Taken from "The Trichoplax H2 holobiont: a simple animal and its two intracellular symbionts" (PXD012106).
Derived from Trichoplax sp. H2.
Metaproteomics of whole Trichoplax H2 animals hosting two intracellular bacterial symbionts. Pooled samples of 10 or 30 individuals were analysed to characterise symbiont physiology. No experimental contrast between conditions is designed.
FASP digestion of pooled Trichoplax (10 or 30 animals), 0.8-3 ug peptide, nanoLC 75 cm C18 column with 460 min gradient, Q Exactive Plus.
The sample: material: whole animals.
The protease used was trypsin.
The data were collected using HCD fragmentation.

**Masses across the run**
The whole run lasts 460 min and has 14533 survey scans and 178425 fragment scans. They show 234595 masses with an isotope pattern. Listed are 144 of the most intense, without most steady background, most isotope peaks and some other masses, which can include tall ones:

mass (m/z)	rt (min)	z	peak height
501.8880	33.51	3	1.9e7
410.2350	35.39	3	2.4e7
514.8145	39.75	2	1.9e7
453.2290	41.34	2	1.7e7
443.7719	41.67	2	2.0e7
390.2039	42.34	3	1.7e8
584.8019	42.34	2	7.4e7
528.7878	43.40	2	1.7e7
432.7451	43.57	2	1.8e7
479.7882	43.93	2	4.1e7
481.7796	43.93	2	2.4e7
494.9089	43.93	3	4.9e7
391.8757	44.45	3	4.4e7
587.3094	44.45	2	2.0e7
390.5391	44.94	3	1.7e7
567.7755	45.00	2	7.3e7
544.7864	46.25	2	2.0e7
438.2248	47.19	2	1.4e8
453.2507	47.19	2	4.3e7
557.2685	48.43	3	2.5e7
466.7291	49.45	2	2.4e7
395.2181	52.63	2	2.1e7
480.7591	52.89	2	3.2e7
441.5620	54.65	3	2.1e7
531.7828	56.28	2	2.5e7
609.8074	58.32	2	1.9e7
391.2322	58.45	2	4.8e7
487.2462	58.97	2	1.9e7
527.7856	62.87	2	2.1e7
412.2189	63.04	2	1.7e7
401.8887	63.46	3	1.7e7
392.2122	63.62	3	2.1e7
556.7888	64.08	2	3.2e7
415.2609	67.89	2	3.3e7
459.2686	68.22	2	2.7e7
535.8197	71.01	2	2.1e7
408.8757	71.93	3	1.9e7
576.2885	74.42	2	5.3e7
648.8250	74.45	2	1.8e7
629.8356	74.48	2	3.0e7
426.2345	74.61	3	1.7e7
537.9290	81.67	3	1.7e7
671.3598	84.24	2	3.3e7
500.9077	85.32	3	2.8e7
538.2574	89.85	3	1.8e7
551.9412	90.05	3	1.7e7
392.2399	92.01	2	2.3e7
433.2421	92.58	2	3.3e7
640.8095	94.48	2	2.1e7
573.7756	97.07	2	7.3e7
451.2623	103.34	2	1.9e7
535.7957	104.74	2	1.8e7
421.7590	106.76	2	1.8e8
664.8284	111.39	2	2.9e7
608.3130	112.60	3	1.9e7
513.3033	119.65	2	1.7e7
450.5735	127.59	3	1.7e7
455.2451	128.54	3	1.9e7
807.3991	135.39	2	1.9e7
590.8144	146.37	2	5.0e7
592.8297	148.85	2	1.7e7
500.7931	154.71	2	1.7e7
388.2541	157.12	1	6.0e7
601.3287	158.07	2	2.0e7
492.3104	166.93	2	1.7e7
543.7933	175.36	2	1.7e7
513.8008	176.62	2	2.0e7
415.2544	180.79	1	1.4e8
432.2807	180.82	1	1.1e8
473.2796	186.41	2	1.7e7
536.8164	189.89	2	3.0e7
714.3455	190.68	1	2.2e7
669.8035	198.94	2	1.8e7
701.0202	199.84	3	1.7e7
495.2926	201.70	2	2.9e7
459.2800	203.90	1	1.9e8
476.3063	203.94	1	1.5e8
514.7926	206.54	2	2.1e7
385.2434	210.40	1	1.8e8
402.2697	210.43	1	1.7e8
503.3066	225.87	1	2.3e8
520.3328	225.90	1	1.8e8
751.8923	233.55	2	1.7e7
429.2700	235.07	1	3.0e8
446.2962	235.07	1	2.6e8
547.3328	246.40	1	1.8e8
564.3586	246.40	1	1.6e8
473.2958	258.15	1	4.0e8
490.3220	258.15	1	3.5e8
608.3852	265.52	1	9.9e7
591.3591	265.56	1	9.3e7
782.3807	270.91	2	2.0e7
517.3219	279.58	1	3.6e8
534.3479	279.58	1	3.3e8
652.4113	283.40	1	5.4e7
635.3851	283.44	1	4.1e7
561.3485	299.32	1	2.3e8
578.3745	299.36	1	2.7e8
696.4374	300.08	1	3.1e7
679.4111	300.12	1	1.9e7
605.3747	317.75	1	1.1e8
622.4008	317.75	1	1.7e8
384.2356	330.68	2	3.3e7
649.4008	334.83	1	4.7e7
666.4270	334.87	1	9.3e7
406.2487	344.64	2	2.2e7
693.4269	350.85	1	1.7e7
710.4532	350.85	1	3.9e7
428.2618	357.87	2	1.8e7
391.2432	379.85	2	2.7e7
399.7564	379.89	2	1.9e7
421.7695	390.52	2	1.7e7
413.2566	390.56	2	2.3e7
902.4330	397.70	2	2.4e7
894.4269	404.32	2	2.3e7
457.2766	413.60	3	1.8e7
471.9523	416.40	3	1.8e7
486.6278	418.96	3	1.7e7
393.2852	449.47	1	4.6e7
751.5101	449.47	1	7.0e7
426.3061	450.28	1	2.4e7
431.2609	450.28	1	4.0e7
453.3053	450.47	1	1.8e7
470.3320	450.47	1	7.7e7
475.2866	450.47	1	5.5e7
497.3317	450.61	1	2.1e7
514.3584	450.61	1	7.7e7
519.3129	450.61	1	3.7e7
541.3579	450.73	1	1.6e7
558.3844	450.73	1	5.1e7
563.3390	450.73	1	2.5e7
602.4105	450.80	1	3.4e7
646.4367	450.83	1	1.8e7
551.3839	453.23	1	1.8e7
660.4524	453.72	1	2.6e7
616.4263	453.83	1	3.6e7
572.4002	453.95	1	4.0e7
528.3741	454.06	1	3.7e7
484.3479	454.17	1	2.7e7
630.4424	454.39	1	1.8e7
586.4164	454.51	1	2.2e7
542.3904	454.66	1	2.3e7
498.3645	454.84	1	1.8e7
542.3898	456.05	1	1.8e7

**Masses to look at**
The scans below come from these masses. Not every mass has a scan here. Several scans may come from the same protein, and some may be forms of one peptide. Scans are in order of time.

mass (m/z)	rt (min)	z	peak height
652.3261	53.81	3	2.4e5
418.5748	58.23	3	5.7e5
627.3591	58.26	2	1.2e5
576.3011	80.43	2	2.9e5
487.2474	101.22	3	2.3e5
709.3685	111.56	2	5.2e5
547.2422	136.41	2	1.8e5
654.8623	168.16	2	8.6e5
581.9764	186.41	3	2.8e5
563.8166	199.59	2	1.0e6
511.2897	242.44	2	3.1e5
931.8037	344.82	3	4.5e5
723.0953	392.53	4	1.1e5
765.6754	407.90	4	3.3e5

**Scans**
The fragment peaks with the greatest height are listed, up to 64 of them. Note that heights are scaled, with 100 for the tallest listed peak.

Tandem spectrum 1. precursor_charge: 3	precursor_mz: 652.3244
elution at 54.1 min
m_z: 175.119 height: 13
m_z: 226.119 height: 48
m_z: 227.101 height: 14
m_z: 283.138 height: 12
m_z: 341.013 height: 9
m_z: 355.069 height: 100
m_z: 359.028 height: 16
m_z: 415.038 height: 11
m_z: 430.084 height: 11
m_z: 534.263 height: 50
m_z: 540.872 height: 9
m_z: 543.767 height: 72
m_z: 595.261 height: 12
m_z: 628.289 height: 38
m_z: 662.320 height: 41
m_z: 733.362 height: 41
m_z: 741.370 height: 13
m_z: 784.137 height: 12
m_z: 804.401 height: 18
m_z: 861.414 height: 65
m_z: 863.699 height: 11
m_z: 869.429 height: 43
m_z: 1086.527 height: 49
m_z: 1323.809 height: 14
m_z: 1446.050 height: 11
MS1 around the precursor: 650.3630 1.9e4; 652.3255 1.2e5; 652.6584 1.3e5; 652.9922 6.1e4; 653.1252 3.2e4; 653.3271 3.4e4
Interpreted peaks:
- y1, 175.12
- int(QP), 226.12
- int(PE), 227.10
- int(PQG), 283.14
- y5, 534.26
- y11(2+), 543.77
- b6, 628.29
- y6, 662.32
- y7, 733.36
- b7, 741.37
- y8, 804.40
- y9, 861.41
- b8, 869.43
- y11, 1086.53
Top hit: KEGSPELQPQGAAQGNTSR (99%)
Protein: Eukaryotic translation initiation factor 4 gamma 2 (TRIADDRAFT_63472, B3RJN9, Trichoplax adhaerens)

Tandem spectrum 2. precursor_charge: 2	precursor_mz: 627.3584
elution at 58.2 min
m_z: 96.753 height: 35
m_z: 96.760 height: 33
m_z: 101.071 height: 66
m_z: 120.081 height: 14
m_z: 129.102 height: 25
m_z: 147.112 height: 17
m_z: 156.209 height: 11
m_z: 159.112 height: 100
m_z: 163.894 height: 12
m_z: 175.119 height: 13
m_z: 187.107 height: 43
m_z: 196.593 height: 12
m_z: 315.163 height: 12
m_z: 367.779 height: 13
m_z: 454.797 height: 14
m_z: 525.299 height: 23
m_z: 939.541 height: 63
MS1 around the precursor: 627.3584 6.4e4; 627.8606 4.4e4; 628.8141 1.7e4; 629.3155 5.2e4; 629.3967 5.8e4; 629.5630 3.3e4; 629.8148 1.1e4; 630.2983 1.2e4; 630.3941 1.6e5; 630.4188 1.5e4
Interpreted peaks:
- immonium Q, 101.07
- y1-H2O, 129.10
- y1, 147.11
- a2, 159.11
- b2, 187.11
- b3, 315.16
- y9-H2O(2+), 525.30
- y8, 939.54
Top hit: SVQPEKPLVEK (90%)
Protein: Eukaryotic translation initiation factor 4 gamma 2 (TRIADDRAFT_63472, B3RJN9, Trichoplax adhaerens)

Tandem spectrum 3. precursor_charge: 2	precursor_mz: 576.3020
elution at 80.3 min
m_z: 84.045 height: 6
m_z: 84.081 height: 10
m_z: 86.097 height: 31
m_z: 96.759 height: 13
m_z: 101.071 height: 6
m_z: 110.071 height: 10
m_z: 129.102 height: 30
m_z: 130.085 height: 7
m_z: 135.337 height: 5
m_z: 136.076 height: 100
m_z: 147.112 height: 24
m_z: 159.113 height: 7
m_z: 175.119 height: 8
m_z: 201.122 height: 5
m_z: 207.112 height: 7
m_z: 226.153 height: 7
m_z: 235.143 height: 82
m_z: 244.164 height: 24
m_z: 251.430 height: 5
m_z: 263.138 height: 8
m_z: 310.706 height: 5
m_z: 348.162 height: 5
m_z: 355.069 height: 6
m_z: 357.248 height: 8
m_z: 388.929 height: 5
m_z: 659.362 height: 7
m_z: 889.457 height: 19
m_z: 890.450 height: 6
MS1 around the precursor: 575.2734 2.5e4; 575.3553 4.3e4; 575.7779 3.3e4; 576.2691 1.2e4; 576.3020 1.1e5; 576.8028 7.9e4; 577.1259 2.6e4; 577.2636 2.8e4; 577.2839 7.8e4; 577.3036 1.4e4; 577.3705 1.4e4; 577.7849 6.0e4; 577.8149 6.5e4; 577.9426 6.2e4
Interpreted peaks:
- immonium E-H2O, 84.05
- immonium K-NH3, 84.08
- immonium L/I, 86.10
- y1-H2O, 129.10
- y1-NH3, 130.09
- immonium Y, 136.08
- y1, 147.11
- int(VT), 201.12
- y2-H2O, 226.15
- a2, 235.14
- y2, 244.16
- b2, 263.14
- y3, 357.25
- y8, 889.46
Top hit: YVTENSTLPK (99%)
Protein: Eukaryotic translation initiation factor 4 gamma 2 (TRIADDRAFT_63472, B3RJN9, Trichoplax adhaerens)

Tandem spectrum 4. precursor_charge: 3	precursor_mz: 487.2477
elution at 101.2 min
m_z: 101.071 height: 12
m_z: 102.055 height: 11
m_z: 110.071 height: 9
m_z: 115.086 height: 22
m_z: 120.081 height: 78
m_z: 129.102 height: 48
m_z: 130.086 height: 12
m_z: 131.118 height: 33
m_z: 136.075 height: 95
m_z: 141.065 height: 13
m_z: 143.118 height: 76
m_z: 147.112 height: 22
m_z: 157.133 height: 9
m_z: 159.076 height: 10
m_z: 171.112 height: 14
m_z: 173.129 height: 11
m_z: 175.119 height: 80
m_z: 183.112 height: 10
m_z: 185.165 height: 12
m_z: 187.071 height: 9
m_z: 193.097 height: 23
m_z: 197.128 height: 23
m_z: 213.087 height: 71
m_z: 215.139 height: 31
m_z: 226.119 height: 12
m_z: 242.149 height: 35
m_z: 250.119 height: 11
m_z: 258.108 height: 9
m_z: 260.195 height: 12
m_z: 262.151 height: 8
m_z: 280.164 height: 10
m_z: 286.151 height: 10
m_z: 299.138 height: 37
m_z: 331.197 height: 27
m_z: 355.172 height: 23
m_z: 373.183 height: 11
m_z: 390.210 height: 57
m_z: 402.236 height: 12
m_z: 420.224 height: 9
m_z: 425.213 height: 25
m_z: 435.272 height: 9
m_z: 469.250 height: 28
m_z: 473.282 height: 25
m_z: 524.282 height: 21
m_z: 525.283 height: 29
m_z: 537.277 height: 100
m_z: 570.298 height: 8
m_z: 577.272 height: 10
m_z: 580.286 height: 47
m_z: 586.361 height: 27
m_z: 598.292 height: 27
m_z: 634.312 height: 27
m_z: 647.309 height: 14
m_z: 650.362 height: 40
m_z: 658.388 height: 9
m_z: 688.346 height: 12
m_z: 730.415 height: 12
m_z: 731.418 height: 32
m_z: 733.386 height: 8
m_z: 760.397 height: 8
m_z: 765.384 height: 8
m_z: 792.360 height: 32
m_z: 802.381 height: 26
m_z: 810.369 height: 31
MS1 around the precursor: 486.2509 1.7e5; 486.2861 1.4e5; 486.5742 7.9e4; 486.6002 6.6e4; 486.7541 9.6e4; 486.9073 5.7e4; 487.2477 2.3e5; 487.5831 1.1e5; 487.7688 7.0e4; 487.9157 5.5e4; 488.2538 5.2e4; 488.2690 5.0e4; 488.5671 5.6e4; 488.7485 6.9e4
Interpreted peaks:
- immonium Q, 101.07
- a1, 102.06
- immonium F, 120.08
- y1, 175.12
- y2-NH3, 286.15
- b3-H2O, 355.17
- b3, 373.18
- y3, 390.21
- int(SRPQ), 469.25
- y4, 537.28
- a5, 570.30
- b5-H2O, 580.29
- b5, 598.29
- b11-H2O(2+), 634.31
- y5, 650.36
- y6, 765.38
- b7-H2O, 792.36
- b7, 810.37
Top hit: ESRPQPDIFSQR (99%)
Protein: Eukaryotic translation initiation factor 4 gamma 2 (TRIADDRAFT_63472, B3RJN9, Trichoplax adhaerens)

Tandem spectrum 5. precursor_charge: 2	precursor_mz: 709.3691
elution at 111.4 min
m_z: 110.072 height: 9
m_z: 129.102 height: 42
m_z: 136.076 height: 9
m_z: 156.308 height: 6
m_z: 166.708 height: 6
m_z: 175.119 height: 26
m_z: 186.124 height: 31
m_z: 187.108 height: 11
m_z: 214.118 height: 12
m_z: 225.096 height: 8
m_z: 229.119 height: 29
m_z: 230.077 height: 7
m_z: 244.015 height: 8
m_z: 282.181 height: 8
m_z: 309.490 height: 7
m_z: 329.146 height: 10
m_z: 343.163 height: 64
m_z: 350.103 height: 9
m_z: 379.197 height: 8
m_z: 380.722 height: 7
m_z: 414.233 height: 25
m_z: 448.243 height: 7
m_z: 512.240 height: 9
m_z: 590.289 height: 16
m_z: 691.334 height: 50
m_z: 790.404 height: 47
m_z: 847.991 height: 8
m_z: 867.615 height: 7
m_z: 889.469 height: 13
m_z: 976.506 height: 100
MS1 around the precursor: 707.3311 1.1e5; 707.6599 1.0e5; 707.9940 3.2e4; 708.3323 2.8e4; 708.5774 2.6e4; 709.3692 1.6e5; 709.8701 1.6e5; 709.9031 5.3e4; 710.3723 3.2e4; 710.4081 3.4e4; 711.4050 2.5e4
Interpreted peaks:
- y1, 175.12
- int(NV-CO), 186.12
- int(VS), 187.11
- int(NV), 214.12
- b2, 229.12
- int(DN), 230.08
- int(DNV), 329.15
- b3, 343.16
- b5-NH3, 512.24
- y5, 590.29
- y6, 691.33
- y7, 790.40
- y8, 889.47
- y9, 976.51
Top hit: IDNVSVVTTQGER (99%)
Protein: FAD-dependent oxidoreductase domain-containing protein 1 (TRIADDRAFT_50587, B3S2T5, Trichoplax adhaerens)

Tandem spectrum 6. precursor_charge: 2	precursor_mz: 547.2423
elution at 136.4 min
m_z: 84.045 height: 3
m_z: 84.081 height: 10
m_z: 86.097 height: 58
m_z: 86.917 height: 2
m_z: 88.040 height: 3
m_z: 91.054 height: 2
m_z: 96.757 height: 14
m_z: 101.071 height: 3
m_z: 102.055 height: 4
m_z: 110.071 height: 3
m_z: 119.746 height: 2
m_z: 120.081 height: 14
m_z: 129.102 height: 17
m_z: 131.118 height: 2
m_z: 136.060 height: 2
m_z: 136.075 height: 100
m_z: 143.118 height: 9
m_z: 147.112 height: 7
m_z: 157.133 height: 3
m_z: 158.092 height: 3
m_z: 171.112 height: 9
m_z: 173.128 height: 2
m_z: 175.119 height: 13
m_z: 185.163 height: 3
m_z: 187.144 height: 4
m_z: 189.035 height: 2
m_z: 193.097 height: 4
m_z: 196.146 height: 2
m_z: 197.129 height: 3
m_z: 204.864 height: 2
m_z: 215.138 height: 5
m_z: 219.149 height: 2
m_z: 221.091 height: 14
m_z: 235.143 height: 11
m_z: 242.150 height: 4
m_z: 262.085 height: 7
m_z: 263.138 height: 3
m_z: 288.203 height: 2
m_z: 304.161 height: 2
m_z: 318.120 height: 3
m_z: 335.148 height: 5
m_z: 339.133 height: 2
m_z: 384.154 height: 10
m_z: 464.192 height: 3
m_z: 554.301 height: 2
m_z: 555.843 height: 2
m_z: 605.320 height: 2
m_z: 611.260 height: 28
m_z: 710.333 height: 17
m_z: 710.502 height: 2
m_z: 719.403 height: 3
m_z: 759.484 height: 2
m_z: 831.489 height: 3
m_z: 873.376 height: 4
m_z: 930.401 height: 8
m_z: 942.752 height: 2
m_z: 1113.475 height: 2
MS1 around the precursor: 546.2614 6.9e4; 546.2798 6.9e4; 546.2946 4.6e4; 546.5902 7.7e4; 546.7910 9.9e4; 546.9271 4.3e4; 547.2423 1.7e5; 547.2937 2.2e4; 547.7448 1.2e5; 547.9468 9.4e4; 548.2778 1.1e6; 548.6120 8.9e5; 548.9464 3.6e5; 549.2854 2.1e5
Interpreted peaks:
- immonium E-H2O, 84.05
- immonium E, 102.06
- immonium F, 120.08
- immonium Y, 136.08
- y1-NH3, 158.09
- y1, 175.12
- a2, 193.10
- b2, 221.09
- int(YV-CO), 235.14
- int(YV), 263.14
- y2-NH3, 318.12
- y2, 335.15
- b3, 384.15
- y3, 464.19
- y4, 611.26
- y5, 710.33
- y7, 930.40
Top hit: YGYVFEC[+57.0215]R (99%)
Protein: FAD-dependent oxidoreductase domain-containing protein 1 (TRIADDRAFT_50587, B3S2T5, Trichoplax adhaerens)

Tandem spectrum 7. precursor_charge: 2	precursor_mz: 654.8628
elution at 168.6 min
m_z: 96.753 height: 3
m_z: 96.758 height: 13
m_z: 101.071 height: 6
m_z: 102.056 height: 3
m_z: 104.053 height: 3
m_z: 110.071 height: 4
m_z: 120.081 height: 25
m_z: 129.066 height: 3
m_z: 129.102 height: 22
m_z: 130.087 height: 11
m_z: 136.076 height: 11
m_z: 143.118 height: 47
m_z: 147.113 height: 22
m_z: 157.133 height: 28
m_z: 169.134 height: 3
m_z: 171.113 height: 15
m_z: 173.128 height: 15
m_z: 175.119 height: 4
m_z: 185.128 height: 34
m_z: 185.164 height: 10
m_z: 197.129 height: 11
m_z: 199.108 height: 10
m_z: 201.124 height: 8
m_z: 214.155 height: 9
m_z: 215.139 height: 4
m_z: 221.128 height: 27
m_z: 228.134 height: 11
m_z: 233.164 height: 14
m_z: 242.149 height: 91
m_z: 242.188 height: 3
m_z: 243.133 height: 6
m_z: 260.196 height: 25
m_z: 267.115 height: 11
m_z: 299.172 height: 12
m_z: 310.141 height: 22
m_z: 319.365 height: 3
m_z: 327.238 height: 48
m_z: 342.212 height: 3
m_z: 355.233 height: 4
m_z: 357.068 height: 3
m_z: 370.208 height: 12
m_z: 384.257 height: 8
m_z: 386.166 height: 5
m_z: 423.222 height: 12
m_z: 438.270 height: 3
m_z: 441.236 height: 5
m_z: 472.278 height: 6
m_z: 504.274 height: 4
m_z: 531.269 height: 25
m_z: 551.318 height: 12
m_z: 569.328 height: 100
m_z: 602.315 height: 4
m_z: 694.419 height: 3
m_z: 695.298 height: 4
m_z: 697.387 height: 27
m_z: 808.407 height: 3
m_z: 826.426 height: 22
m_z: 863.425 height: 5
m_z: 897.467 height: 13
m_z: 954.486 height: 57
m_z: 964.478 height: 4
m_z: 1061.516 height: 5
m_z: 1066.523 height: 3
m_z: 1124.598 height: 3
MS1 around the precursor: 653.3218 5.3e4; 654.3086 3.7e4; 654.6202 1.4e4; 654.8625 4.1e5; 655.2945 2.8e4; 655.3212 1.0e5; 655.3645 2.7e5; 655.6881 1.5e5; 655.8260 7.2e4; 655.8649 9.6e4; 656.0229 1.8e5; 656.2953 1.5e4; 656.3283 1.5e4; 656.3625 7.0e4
Interpreted peaks:
- int(AG-CO), 101.07
- immonium E, 102.06
- int(AG), 129.07
- y1-H2O, 129.10
- y1-NH3, 130.09
- int(GI-CO), 143.12
- y1, 147.11
- a2, 157.13
- int(GI), 171.11
- b2, 185.13
- a3, 214.16
- int(GIG), 228.13
- b3, 242.15
- y2-H2O, 242.19
- y2, 260.20
- int(AGIG), 299.17
- int(PPD), 310.14
- a4, 327.24
- b4, 355.23
- int(PPDL), 423.22
- y4, 472.28
- y5-H2O, 551.32
- y5, 569.33
- y7, 697.39
- y8, 826.43
- y9, 897.47
- y10, 954.49
- y12, 1124.60
Top hit: LAGIGAEGAPPDLK (99%)
Protein: FAD-dependent oxidoreductase domain-containing protein 1 (TRIADDRAFT_50587, B3S2T5, Trichoplax adhaerens)

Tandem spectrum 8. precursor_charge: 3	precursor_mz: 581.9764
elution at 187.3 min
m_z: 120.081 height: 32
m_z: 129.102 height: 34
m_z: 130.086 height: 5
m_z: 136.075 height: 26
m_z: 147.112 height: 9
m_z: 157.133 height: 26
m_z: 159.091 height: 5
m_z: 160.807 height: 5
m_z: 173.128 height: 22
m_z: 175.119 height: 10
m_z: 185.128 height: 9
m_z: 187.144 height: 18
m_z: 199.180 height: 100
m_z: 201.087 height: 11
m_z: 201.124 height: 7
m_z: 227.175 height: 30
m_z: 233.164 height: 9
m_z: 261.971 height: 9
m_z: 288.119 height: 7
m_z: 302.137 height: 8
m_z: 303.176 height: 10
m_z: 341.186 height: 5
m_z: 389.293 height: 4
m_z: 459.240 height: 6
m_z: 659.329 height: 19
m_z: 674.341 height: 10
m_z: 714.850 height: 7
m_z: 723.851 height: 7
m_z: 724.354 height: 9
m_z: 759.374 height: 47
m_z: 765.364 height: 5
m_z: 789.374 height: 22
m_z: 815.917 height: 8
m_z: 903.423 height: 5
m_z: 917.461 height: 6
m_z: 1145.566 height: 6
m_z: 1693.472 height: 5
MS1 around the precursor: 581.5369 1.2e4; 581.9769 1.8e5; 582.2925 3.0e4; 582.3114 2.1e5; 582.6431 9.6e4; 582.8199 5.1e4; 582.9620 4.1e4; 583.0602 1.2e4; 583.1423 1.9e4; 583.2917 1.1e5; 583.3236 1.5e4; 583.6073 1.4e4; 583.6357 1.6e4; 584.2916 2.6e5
Interpreted peaks: none made
Top hit: unidentified

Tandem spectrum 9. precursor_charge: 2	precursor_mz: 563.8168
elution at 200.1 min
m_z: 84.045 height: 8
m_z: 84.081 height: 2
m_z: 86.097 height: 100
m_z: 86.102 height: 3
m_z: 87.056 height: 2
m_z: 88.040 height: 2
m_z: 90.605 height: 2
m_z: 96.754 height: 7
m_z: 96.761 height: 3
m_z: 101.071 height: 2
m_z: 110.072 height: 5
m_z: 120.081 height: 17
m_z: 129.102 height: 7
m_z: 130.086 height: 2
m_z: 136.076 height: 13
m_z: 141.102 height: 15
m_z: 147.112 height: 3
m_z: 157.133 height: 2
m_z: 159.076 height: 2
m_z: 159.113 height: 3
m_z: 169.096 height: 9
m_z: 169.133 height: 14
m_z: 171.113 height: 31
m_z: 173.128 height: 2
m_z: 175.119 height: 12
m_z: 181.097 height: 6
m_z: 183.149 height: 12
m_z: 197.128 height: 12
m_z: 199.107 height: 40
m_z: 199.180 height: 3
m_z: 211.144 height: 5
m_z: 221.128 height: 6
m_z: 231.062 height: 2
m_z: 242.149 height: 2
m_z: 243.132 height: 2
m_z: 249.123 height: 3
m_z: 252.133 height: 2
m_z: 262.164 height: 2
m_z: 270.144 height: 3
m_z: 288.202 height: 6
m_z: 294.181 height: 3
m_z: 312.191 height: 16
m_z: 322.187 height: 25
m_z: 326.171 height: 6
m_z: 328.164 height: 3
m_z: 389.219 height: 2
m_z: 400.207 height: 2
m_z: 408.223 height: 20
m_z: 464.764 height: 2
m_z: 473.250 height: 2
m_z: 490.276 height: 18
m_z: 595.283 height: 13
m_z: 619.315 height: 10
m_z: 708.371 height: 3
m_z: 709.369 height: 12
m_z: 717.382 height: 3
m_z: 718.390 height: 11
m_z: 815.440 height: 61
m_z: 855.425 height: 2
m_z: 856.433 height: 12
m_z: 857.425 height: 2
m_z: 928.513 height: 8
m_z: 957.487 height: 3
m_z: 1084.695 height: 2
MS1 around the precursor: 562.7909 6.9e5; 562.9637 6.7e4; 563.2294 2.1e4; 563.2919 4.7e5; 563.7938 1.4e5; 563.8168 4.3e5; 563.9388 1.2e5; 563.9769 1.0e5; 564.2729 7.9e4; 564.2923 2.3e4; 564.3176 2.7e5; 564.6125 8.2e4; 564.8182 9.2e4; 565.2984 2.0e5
Interpreted peaks:
- immonium E-H2O, 84.05
- immonium L/I, 86.10
- immonium F, 120.08
- int(PV-CO), 169.13
- a2, 171.11
- y1, 175.12
- b2-H2O, 181.10
- int(PL-CO), 183.15
- int(PV), 197.13
- b2, 199.11
- int(PL), 211.14
- b3-H2O, 294.18
- b3, 312.19
- int(PVE), 326.17
- y7(2+), 408.22
- y8(2+), 464.76
- y4-NH3, 473.25
- y4, 490.28
- y5, 619.32
- y6, 718.39
- y7, 815.44
Top hit: TPLPVEPFAR (99%)
Protein: FAD-dependent oxidoreductase domain-containing protein 1 (TRIADDRAFT_50587, B3S2T5, Trichoplax adhaerens)

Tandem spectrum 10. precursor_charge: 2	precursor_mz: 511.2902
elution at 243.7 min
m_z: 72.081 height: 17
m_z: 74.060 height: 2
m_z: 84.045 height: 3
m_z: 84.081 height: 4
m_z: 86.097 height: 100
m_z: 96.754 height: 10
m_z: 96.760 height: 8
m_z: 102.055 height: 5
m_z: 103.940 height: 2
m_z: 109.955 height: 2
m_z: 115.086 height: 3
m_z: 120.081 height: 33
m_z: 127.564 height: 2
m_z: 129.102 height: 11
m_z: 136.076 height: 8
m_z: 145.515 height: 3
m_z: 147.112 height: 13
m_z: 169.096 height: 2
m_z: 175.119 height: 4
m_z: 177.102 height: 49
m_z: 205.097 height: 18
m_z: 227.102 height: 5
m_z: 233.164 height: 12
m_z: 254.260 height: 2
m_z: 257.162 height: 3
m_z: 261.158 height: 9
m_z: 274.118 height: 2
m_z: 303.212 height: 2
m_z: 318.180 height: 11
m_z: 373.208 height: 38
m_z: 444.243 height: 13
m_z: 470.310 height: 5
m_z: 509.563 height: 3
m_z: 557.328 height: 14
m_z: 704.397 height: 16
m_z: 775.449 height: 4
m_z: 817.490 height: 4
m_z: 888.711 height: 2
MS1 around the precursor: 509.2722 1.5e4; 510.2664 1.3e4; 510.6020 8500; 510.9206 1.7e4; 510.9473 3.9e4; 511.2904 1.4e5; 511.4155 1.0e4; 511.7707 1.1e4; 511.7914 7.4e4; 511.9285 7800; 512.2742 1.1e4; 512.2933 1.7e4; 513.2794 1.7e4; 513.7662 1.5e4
Interpreted peaks:
- immonium E-H2O, 84.05
- immonium K-NH3, 84.08
- immonium L/I, 86.10
- immonium E, 102.06
- immonium F, 120.08
- y1-H2O, 129.10
- y1, 147.11
- int(AP), 169.10
- a2, 177.10
- b2, 205.10
- int(PE), 227.10
- int(FL-CO), 233.16
- int(FL), 261.16
- b3, 318.18
- y3, 373.21
- y4, 444.24
- y5, 557.33
- y6, 704.40
Top hit: GFLFLAPEK (99%)
Protein: FAD-dependent oxidoreductase domain-containing protein 1 (TRIADDRAFT_50587, B3S2T5, Trichoplax adhaerens)

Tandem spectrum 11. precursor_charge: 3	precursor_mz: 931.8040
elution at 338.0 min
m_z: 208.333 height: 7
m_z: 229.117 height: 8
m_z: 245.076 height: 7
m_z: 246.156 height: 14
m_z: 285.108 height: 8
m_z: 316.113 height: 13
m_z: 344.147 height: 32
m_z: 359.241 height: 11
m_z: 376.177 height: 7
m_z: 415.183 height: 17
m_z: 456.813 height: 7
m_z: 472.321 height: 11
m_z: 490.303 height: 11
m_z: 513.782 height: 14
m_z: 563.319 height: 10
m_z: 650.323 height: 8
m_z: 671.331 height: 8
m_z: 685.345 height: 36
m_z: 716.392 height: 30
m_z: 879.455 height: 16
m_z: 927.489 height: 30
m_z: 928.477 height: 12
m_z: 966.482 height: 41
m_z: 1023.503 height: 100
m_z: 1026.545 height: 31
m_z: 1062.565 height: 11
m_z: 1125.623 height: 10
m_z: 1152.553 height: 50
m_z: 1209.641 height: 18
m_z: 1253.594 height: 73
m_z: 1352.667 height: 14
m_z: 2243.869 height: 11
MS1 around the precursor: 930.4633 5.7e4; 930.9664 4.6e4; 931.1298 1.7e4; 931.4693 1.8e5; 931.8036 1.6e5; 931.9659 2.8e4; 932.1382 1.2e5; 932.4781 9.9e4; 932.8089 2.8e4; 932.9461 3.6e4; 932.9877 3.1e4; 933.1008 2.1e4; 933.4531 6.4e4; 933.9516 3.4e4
Interpreted peaks: none made
Top hit: unknown

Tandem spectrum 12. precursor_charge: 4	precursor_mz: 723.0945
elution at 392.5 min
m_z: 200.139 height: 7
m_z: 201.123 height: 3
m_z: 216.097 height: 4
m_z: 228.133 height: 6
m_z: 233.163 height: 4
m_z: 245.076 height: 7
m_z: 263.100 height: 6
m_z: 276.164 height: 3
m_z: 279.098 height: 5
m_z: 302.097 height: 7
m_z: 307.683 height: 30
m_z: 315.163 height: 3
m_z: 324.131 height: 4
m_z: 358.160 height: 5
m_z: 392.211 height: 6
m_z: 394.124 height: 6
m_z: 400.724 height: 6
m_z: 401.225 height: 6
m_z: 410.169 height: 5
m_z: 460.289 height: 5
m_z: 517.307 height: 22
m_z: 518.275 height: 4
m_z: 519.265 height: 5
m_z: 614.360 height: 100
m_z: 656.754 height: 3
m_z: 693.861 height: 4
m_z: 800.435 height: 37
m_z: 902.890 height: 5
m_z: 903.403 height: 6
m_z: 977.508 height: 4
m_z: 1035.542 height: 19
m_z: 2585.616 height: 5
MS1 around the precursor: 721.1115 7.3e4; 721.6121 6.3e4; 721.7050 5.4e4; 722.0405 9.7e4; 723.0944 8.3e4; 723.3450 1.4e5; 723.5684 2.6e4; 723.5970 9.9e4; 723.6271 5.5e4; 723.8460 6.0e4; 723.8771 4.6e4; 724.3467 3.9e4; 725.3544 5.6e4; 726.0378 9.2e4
Interpreted peaks:
- int(DE), 245.08
- int(DF), 263.10
- y2, 276.16
- int(DY), 279.10
- int(DEG), 302.10
- y6(2+), 307.68
- y7-NH3(2+), 392.21
- int(DYD), 394.12
- y7(2+), 400.72
- y7(2+) M+1, 401.23
- int(DFF), 410.17
- y4, 460.29
- y5, 517.31
- y6, 614.36
- y7, 800.44
- b15(2+), 902.89
Top hit: DKDSSKLEVDYDFFDEGVWPGLATR (90%)
Protein: FAD-dependent oxidoreductase domain-containing protein 1 (TRIADDRAFT_50587, B3S2T5, Trichoplax adhaerens)

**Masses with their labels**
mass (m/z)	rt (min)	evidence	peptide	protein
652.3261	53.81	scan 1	KEGSPELQPQGAAQGNTSR	Eukaryotic translation initiation factor 4 gamma 2 (B3RJN9)
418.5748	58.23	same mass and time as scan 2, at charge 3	SVQPEKPLVEK	Eukaryotic translation initiation factor 4 gamma 2 (B3RJN9)
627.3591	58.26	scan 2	SVQPEKPLVEK	Eukaryotic translation initiation factor 4 gamma 2 (B3RJN9)
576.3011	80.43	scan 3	YVTENSTLPK	Eukaryotic translation initiation factor 4 gamma 2 (B3RJN9)
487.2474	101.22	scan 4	ESRPQPDIFSQR	Eukaryotic translation initiation factor 4 gamma 2 (B3RJN9)
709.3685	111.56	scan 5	IDNVSVVTTQGER	FAD-dependent oxidoreductase domain-containing protein 1 (B3S2T5)
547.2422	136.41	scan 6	YGYVFEC[+57.0215]R	FAD-dependent oxidoreductase domain-containing protein 1 (B3S2T5)
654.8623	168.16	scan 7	LAGIGAEGAPPDLK	FAD-dependent oxidoreductase domain-containing protein 1 (B3S2T5)
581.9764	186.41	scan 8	not assigned	-
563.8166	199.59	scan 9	TPLPVEPFAR	FAD-dependent oxidoreductase domain-containing protein 1 (B3S2T5)
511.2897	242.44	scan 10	GFLFLAPEK	FAD-dependent oxidoreductase domain-containing protein 1 (B3S2T5)
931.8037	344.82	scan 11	not assigned	-
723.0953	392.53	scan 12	DKDSSKLEVDYDFFDEGVWPGLATR	FAD-dependent oxidoreductase domain-containing protein 1 (B3S2T5)
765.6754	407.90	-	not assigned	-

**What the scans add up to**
- Scans 1, 2, 3 and 4: 4 peptides of Eukaryotic translation initiation factor 4 gamma 2 (TRIADDRAFT_63472, B3RJN9, Trichoplax adhaerens). These scans cover residues 52-70, 362-373, 771-780 and 785-795 of its 898 residues.
- Scans 5, 6, 7, 9, 10 and 12: 6 peptides of FAD-dependent oxidoreductase domain-containing protein 1 (TRIADDRAFT_50587, B3S2T5, Trichoplax adhaerens). These scans cover residues 119-127, 214-226, 248-279 and 326-350 of its 442 residues.